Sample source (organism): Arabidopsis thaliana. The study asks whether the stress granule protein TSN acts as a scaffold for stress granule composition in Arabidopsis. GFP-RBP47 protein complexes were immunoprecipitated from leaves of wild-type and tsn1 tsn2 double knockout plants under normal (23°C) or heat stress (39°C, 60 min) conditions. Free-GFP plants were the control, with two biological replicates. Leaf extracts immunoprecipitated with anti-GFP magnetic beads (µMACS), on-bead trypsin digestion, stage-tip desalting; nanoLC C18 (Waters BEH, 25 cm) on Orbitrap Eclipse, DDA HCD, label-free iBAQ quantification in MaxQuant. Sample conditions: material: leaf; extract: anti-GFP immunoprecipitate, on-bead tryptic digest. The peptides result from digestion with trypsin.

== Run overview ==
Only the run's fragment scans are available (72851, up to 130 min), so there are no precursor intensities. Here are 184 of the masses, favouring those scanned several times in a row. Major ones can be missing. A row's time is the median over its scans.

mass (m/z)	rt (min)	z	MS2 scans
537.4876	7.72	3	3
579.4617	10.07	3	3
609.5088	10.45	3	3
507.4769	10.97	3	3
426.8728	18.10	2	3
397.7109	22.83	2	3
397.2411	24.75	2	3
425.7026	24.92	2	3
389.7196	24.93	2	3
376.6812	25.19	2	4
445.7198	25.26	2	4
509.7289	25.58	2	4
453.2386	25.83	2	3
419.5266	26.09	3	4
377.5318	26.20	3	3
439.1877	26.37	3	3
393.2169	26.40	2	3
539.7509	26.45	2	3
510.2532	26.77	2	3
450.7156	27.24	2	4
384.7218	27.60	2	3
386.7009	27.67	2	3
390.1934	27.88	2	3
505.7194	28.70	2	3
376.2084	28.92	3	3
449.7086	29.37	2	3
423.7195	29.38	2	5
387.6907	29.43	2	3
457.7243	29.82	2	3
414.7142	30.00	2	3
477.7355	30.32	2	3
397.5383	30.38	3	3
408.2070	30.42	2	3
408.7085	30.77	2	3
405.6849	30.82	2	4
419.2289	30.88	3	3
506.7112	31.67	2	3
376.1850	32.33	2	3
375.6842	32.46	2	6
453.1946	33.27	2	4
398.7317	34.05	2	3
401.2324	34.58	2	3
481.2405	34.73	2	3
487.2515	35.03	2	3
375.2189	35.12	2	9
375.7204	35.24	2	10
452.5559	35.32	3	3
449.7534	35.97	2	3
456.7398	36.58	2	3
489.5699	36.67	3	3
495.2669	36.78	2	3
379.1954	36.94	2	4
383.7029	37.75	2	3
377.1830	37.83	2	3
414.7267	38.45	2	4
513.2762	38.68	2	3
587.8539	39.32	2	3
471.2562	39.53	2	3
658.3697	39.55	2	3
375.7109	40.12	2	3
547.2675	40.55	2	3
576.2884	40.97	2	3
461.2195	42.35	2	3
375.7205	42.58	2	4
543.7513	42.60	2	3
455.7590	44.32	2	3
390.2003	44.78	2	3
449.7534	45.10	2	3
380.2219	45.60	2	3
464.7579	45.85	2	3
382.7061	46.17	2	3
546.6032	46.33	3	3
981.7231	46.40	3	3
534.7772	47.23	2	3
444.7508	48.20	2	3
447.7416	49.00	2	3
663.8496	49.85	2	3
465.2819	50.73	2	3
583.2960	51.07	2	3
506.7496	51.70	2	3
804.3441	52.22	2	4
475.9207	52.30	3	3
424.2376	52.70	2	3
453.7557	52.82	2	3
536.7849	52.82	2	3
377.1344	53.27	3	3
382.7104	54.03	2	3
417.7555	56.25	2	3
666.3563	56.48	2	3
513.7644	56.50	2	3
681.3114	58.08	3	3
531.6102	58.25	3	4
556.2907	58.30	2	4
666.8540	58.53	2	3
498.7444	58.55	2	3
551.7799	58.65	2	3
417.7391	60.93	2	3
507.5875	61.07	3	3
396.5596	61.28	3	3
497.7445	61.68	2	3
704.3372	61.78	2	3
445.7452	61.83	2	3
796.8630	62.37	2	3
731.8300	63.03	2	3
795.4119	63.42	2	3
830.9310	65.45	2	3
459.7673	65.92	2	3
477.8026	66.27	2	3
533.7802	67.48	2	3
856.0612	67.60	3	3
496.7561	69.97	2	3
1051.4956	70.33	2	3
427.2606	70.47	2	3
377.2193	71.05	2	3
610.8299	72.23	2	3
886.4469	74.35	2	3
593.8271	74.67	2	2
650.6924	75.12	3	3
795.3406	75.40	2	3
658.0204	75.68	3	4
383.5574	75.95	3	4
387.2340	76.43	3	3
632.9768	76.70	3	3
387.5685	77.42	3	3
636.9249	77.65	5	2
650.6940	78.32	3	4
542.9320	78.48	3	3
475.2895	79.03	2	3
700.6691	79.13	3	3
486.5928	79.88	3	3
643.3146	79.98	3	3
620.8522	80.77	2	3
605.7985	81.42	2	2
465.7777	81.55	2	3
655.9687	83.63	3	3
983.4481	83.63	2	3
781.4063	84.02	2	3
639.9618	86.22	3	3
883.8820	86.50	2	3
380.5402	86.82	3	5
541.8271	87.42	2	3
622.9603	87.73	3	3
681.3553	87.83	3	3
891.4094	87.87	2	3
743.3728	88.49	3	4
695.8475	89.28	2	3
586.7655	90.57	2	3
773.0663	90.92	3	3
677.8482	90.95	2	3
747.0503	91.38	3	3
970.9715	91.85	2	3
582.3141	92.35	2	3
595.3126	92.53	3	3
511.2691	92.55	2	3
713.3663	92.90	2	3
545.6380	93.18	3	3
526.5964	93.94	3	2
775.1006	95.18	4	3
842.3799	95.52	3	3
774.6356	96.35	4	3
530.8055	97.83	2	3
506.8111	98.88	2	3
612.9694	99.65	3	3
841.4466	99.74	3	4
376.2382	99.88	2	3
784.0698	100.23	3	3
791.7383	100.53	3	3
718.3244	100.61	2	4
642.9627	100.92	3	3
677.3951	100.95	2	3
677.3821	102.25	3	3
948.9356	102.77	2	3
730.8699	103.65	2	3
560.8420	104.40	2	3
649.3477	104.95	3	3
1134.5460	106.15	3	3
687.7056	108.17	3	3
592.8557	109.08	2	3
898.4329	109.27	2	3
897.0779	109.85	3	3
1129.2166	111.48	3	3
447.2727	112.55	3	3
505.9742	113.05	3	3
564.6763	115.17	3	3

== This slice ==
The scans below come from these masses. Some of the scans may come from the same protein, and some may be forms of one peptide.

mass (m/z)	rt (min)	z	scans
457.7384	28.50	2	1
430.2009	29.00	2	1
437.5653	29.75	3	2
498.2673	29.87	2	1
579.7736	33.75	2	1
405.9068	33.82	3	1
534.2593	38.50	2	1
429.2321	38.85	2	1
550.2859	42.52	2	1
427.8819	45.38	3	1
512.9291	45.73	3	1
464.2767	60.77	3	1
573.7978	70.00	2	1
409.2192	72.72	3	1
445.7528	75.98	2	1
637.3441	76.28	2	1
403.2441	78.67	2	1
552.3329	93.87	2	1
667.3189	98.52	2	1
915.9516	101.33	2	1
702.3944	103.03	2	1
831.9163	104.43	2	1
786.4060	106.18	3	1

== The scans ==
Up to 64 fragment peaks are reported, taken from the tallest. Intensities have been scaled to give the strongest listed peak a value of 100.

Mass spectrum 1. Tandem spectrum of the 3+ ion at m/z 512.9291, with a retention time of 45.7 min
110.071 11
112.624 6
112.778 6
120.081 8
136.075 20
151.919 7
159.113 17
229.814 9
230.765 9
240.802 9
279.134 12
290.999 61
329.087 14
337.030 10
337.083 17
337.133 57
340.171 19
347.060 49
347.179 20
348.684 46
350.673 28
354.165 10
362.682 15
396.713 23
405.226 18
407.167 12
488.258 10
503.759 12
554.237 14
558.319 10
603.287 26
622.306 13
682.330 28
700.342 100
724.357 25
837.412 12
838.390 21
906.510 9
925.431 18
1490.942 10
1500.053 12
ID: MKHNNVIPN[Deamidated]GHFK
Conf.: good
Runners-up: none close
Peaks accounted for:
ion	m/z
immonium H	110.071
immonium F	120.081
y6^2	350.673
b6-NH3^2	354.165
b6^2	362.682
int. PN[Deamidated]GH	407.167
y4	488.258
int. PN[Deamidated]GHF	554.237
y5	603.287
b11^2	622.306
y6	700.342
b6	724.357

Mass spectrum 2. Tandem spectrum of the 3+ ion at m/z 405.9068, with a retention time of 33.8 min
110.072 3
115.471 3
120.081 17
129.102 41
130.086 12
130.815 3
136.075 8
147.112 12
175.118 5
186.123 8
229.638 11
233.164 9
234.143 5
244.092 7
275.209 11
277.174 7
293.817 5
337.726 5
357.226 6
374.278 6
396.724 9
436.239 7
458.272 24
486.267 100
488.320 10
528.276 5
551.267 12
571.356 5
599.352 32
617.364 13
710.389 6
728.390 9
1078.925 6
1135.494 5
ID: IRSEIENVKK
Conf.: firm
Runners-up: none close
Peaks accounted for:
ion	m/z
y1-H2O	129.102
y1-NH3	130.086
y1	147.112
int. EN	244.092
y2	275.209
b3	357.226
y3	374.278
a4	458.272
b4	486.267
y4	488.320
a5	571.356
b5	599.352
y5	617.364
b6-H2O	710.389
b6	728.390

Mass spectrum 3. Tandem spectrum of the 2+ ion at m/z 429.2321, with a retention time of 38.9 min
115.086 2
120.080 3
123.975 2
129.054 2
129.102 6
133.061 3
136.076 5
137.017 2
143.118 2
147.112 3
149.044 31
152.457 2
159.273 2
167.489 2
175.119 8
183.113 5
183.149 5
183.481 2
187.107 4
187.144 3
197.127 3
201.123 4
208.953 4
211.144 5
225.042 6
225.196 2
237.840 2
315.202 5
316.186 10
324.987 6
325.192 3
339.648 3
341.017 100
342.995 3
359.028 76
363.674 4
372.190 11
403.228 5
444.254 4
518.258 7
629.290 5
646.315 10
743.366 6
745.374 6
ID: IPQDLDR via the M+1 peak
Conf.: firm
Runners-up: none close
Peaks accounted for:
ion	m/z
y1	175.119
a2	183.149
b2	211.144
y6-NH3^2	363.674
y6^2	372.190
y3	403.228
y4	518.258
y5-NH3	629.290
y5	646.315
y6	743.366

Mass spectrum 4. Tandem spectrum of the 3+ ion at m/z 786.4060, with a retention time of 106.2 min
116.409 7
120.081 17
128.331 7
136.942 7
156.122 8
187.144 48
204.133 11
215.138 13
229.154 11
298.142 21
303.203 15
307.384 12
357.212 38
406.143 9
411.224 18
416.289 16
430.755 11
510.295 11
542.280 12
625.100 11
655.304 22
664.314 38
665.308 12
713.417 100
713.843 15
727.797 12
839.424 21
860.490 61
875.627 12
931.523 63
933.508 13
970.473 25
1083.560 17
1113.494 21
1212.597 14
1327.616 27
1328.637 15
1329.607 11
ID: TLTSVHEAMLEDVAFPAEIVGK
Conf.: firm
Runners-up: none close
Peaks accounted for:
ion	m/z
immonium F	120.081
a2	187.144
y2	204.133
b2	215.138
int. PAE	298.142
y3	303.203
y7^2	357.212
int. PAEI	411.224
y4	416.289
y8^2	430.755
int. PAEIV	510.295
b10^2	542.280
b12-H2O^2	655.304
b12^2	664.314
y7	713.417
b13^2	713.843
b8	839.424
y8	860.490
y9	931.523
b9	970.473
b10	1083.560
b11	1212.597
b12	1327.616

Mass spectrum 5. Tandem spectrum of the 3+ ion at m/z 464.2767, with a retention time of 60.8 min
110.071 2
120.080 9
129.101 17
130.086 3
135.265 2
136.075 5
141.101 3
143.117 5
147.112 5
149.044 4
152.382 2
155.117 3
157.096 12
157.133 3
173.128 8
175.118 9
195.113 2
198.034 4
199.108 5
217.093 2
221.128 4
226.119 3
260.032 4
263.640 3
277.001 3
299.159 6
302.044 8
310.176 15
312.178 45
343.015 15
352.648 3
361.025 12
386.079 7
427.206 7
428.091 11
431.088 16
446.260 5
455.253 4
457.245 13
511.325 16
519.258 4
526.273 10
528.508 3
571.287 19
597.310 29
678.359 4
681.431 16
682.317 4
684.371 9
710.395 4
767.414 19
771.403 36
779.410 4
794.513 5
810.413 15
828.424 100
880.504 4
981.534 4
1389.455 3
ID: KLAPTIGIAVDHR
Conf.: firm
Runners-up: none close
Peaks accounted for:
ion	m/z
immonium H	110.071
y1	175.118
y4^2	263.640
y5^2	299.159
y2	312.178
y3	427.206
b5	511.325
y4	526.273
y5	597.310
b7	681.431
y6	710.395
y7	767.414
b8	794.513
y8	880.504
Likely interfering peptide: VGSLNFYK [z=2] - y1 147.112, b2 157.096, y2 310.176, y3 457.245, y4 571.287, y5 684.371, y6 771.403, y7 828.424

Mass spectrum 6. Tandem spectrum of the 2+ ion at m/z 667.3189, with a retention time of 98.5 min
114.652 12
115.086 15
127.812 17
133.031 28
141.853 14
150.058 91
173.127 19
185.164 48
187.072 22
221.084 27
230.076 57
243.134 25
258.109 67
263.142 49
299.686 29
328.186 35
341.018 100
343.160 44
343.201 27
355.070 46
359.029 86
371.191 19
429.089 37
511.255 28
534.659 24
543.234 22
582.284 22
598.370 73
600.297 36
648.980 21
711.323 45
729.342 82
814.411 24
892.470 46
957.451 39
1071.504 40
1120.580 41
ID: AGELSAAEIDNLM
Conf.: firm
Runners-up: none close
Peaks accounted for:
ion	m/z
y1	150.058
b3	258.109
y2	263.142
int. IDN	343.160
b4	371.191
b6-H2O	511.255
b7-H2O	582.284
b7	600.297
b8-H2O	711.323
b8	729.342
b10	957.451
b11	1071.504

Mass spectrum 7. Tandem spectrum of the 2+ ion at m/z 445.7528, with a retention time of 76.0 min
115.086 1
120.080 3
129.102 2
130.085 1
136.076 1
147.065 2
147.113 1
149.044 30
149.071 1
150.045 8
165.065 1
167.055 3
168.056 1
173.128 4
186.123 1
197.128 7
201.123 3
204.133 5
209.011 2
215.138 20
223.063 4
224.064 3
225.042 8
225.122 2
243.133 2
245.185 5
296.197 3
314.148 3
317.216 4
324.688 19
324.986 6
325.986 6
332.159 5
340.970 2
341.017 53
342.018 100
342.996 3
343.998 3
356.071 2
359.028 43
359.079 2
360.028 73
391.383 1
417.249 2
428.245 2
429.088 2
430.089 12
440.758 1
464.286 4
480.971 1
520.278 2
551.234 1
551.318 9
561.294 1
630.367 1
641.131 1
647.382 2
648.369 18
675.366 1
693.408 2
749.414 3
ID: ELPSFIGK
Conf.: tentative
Runners-up: EIPSFLGK (tentative)
Peaks accounted for (best match):
ion	m/z
immonium F	120.080
y1-H2O	129.102
y1-NH3	130.085
y1	147.113
y2-H2O	186.123
y2	204.133
a2	215.138
b2-H2O	225.122
b2	243.133
y3	317.216
y6^2	324.688
y4	464.286
y5	551.318
y6-H2O	630.367
y6	648.369

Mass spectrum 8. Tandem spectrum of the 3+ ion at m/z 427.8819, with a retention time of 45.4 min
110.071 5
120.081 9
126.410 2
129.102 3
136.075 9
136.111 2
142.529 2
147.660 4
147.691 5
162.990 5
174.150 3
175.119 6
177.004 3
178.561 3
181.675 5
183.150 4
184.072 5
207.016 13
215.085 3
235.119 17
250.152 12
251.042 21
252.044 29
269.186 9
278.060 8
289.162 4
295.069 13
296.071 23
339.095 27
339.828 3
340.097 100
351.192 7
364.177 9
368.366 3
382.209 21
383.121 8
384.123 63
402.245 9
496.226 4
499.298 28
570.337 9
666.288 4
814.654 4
ID: HPFNSEAPLNR
Conf.: firm
Runners-up: none close
Peaks accounted for:
ion	m/z
immonium H	110.071
immonium F	120.081
y1	175.119
b2	235.119
y4^2	250.152
y2	289.162
b3-H2O	364.177
y3	402.245
b4	496.226
y4	499.298
y5	570.337

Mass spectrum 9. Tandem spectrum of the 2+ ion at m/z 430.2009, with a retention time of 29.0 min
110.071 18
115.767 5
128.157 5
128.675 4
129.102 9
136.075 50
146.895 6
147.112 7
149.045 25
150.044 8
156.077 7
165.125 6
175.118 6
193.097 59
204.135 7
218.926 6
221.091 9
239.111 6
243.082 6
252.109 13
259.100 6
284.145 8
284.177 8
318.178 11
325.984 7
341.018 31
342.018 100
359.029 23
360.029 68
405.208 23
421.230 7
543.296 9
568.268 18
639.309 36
ID: GYAYSGGGK
Conf.: firm
Runners-up: none close
Peaks accounted for:
ion	m/z
y1-H2O	129.102
immonium Y	136.075
y1	147.112
a2	193.097
y2	204.135
b2	221.091
y4	318.178
y5	405.208
y6	568.268
y7	639.309

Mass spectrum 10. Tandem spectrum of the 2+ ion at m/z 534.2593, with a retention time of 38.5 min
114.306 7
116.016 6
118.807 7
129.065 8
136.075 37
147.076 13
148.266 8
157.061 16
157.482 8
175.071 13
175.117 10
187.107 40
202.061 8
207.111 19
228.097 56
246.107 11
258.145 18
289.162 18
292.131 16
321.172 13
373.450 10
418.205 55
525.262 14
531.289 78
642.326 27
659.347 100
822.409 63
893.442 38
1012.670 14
ID: SSAYQIEGGR
Conf.: firm
Runners-up: none close
Peaks accounted for:
ion	m/z
immonium Y	136.075
a2	147.076
b2-H2O	157.061
b2	175.071
y1	175.117
b3-H2O	228.097
b3	246.107
y3	289.162
int. YQ	292.131
y6-H2O^2	321.172
y4	418.205
precursor-H2O^2	525.262
y5	531.289
y6-NH3	642.326
y6	659.347
y7	822.409
y8	893.442

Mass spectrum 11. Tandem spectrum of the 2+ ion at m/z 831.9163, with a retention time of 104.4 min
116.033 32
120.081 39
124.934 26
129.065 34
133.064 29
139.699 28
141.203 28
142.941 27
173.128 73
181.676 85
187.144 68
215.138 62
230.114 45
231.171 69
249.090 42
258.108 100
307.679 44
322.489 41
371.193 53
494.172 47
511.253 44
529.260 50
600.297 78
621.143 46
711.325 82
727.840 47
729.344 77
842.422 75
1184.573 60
Compared with scan 6, this peptide measures about 329.19 Da heavier. The peaks in common include that scan's b3, b4, b7 and b8.
ID: AGELSAAEIDNLM[Oxidation]TIV
Conf.: firm
Runners-up: none close
Peaks accounted for:
ion	m/z
b2	129.065
int. TI-CO	187.144
int. TI	215.138
a3	230.114
y2	231.171
int. M[Oxidation]T	249.090
b3	258.108
b4	371.193
b6-H2O	511.253
b6	529.260
b7	600.297
b8-H2O	711.325
b8	729.344
b9	842.422
b12	1184.573

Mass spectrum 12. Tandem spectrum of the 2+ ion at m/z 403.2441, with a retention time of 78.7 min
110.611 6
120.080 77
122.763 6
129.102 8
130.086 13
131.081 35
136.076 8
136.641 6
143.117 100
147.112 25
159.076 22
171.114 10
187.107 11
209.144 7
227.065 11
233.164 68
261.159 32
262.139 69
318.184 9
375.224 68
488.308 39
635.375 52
ID: GLFIIDK
Conf.: good
Runners-up: none close
Peaks accounted for:
ion	m/z
immonium F	120.080
y1-H2O	129.102
y1-NH3	130.086
a2	143.117
y1	147.112
b2	171.114
int. LF-CO	233.164
int. LF	261.159
y2	262.139
b3	318.184
y3	375.224
y4	488.308
y5	635.375

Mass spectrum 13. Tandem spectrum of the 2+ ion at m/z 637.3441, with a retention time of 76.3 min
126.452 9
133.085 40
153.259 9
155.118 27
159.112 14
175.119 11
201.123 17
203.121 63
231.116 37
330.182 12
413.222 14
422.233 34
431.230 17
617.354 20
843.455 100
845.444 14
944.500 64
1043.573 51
ID: VMVTPEEVITR
Conf.: firm
Runners-up: none close
Peaks accounted for:
ion	m/z
y1	175.119
int. VT	201.123
a2	203.121
b2	231.116
b3	330.182
b4-H2O	413.222
y7^2	422.233
b4	431.230
y5	617.354
y7	843.455
y8	944.500
y9	1043.573

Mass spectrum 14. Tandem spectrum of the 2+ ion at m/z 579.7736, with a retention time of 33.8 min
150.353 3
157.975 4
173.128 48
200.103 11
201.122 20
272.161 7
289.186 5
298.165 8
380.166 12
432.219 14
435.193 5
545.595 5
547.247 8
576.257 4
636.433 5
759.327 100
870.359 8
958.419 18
ID: SIAQPDDAGER
Conf.: firm
Runners-up: none close
Peaks accounted for:
ion	m/z
a2	173.128
int. AQ	200.103
b2	201.122
b3	272.161
y7^2	380.166
y4	432.219
y8-H2O^2	435.193
y5	547.247
y7	759.327
y8-NH3	870.359
y9	958.419

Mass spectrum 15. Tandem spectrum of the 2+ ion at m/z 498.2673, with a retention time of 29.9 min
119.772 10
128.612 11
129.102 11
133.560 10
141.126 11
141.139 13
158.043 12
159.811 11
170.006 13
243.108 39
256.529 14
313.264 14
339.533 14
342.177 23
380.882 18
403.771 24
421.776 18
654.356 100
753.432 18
ID: QNVPEVRGP
Conf.: tentative
Runners-up: none close
Peaks accounted for:
ion	m/z
b2	243.108
b3	342.177
y6	654.356
y7	753.432

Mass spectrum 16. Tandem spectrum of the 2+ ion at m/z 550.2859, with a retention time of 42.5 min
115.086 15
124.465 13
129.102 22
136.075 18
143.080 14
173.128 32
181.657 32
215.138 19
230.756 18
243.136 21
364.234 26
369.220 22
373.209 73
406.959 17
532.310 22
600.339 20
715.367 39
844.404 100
ID: AAIEDVQPEK
Conf.: firm
Runners-up: none close
Peaks accounted for:
ion	m/z
a2	115.086
y1-H2O	129.102
b2	143.080
int. IE-CO	215.138
int. IE	243.136
y3	373.209
y5	600.339
y6	715.367
y7	844.404

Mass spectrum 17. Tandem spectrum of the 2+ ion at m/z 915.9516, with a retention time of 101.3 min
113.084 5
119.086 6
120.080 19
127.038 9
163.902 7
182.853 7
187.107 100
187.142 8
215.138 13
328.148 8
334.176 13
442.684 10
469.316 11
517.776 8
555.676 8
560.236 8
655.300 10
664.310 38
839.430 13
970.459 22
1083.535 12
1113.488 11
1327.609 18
Relative to scan 4, this peptide measures about 526.31 Da lighter. Shared peaks include that scan's b2, b8, b9, b12 and b12^2. Shifted by that mass: scan 4's y7 to 187.107 (y2 here), y8 to 334.176 (y3 here).
ID: TLTSVHEAMLEDVAFPA
Conf.: good
Runners-up: none close
Peaks accounted for:
ion	m/z
immonium F	120.080
y2	187.107
a2	187.142
b2	215.138
y3	334.176
b12-H2O^2	655.300
b12^2	664.310
b8	839.430
b9	970.459
b10	1083.535
b12	1327.609

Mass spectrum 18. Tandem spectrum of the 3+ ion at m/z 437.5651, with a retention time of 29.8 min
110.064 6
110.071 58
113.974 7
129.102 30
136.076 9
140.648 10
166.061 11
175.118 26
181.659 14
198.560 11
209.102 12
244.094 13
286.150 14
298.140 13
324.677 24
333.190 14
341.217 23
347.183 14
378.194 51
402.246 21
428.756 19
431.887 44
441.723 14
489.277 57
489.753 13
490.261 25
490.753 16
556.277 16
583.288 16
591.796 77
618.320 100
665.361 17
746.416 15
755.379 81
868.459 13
ID: KADQLHESVQR
Conf.: firm
Runners-up: none close
Peaks accounted for:
ion	m/z
immonium H	110.071
y1	175.118
int. DQ	244.094
y2-NH3	286.150
b3-NH3	298.140
b6^2	347.183
y6^2	378.194
y3	402.246
precursor-NH3^3	431.887
y4	489.277
y8-H2O^2	489.753
y9^2	556.277
y10-NH3^2	583.288
y10^2	591.796
y5	618.320
y6	755.379
y7	868.459

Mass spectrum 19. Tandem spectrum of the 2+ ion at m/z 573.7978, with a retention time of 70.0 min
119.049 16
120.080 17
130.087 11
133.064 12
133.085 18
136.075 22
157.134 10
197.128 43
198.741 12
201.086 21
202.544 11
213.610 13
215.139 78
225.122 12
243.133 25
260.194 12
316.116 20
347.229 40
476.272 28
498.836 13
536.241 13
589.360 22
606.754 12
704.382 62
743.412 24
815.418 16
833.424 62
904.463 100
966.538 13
ID: ELAEDIESLK
Conf.: firm
Runners-up: none close
Peaks accounted for:
ion	m/z
y1-NH3	130.087
int. AE	201.086
a2	215.139
b2-H2O	225.122
b2	243.133
y2	260.194
int. AED	316.116
y3	347.229
y4	476.272
y5	589.360
y6	704.382
y7-H2O	815.418
y7	833.424
y8	904.463

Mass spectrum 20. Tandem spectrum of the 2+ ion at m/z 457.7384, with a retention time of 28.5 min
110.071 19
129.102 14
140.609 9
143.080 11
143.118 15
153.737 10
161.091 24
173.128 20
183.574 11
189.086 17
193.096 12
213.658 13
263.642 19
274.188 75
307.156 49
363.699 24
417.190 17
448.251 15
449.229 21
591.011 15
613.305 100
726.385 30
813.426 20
ID: TSISHDVR
Conf.: firm
Runners-up: none close
Peaks accounted for:
ion	m/z
immonium H	110.071
a2	161.091
b2	189.086
y4^2	263.642
y2	274.188
y5^2	307.156
y6^2	363.699
precursor-NH3^2	449.229
y5	613.305
y6	726.385
y7	813.426

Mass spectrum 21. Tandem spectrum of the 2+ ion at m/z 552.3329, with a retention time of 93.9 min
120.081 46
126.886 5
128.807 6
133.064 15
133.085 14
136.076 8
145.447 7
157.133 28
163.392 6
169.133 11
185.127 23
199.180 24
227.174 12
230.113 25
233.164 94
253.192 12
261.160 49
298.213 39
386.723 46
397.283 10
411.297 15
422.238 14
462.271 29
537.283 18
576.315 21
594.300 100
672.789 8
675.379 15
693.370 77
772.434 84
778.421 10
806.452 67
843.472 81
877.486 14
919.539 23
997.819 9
ID: ALILVGGFGTR
Conf.: firm
Runners-up: none close
Peaks accounted for:
ion	m/z
immonium F	120.081
a2	157.133
b2	185.127
int. LI-CO	199.180
int. LI	227.174
b3	298.213
b4	411.297
y5	537.283
y6	594.300
y7	693.370
y8	806.452
y9	919.539
Likely interfering peptide: FLAPVNPFAK [z=2] - b2 261.160, y4 462.271, y5 576.315, y6 675.379, y7 772.434, y8 843.472

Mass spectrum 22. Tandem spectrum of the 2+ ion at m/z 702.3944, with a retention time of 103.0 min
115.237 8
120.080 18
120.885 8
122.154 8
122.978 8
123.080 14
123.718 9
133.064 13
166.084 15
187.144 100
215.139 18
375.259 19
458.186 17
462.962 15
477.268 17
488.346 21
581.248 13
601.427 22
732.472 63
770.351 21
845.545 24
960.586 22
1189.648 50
ID: ELAEDIESLKKK via the M+1 peak
Conf.: good
Runners-up: none close
Peaks accounted for:
ion	m/z
a2	215.139
y6	732.472
y7	845.545
y8	960.586

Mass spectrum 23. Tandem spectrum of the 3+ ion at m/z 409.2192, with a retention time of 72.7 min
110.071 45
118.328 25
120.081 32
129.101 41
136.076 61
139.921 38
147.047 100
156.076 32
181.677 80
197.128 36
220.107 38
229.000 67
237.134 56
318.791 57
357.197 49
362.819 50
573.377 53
ID: no peptide assigned

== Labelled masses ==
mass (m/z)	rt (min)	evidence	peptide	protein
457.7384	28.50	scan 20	TSISHDVR	NIA2 (or a close relative)
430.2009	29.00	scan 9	GYAYSGGGK	NIA2 (or a close relative)
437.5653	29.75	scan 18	KADQLHESVQR	XI-K
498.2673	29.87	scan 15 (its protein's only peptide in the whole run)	QNVPEVRGP (only a guess)	Bms1-type G domain-containing protein (A0A178WK84), if the peptide is right (rests on one peptide)
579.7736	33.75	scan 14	SIAQPDDAGER	ALB3
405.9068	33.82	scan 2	IRSEIENVKK	-
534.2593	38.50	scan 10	SSAYQIEGGR	TGG2
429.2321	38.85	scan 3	IPQDLDR via the M+1 peak	At1g77122 (Q56XE2)
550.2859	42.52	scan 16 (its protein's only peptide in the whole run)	AAIEDVQPEK	OOP (rests on one peptide)
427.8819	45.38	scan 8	HPFNSEAPLNR	NIA2
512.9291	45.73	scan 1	MKHNNVIPN[Deamidated]GHFK	RPL13B (or a close relative)
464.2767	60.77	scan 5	KLAPTIGIAVDHR	RPL13B
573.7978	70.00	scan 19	ELAEDIESLK	CURT1A
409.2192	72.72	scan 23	unknown	-
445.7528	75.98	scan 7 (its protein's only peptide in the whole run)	ELPSFIGK (I or L uncertain)	At5g06940 (rests on one peptide)
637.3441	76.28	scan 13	VMVTPEEVITR	XI-K
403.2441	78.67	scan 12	GLFIIDK	BAS1 (or a close relative)
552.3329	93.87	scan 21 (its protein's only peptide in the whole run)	ALILVGGFGTR	CYT1 (or a close relative) (rests on one peptide)
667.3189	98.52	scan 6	AGELSAAEIDNLM	RPS18A
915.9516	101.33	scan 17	TLTSVHEAMLEDVAFPA	RPS7C
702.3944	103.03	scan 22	ELAEDIESLKKK via the M+1 peak	CURT1A
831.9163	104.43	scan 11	AGELSAAEIDNLM[Oxidation]TIV	RPS18A
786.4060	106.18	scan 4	TLTSVHEAMLEDVAFPAEIVGK	RPS7C

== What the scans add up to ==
- Scans 1 and 5: 2 peptides of Large ribosomal subunit protein eL13z (RPL13B, P41127). These scans cover residues 1-13 and 87-99 of its 206 residues. 1 of the peptides could also come from a close relative.
- Scans 4 and 17: 2 peptides of Small ribosomal subunit protein eS7x (RPS7C, Q8LD03). These scans cover residues 118-139 of its 190 residues.
- Scans 6 and 11: 2 peptides of Small ribosomal subunit protein uS13z/uS13y/uS13x (RPS18A, P34788). These scans cover residues 56-71 of its 152 residues.
- Scans 8, 9 and 20: 3 peptides of Nitrate reductase [NADH] 2 (NIA2, P11035). These scans cover residues 118-128, 391-399 and 671-678 of its 917 residues. 2 of the peptides could also come from a close relative.
- Scans 13 and 18: 2 peptides of Myosin-17 (XI-K, F4K5J1). These scans cover residues 376-386 and 1023-1033 of its 1531 residues.
- Scans 19 and 22: 2 peptides of Protein CURVATURE THYLAKOID 1A, chloroplastic (CURT1A, O04616). These scans cover residues 148-159 of its 164 residues.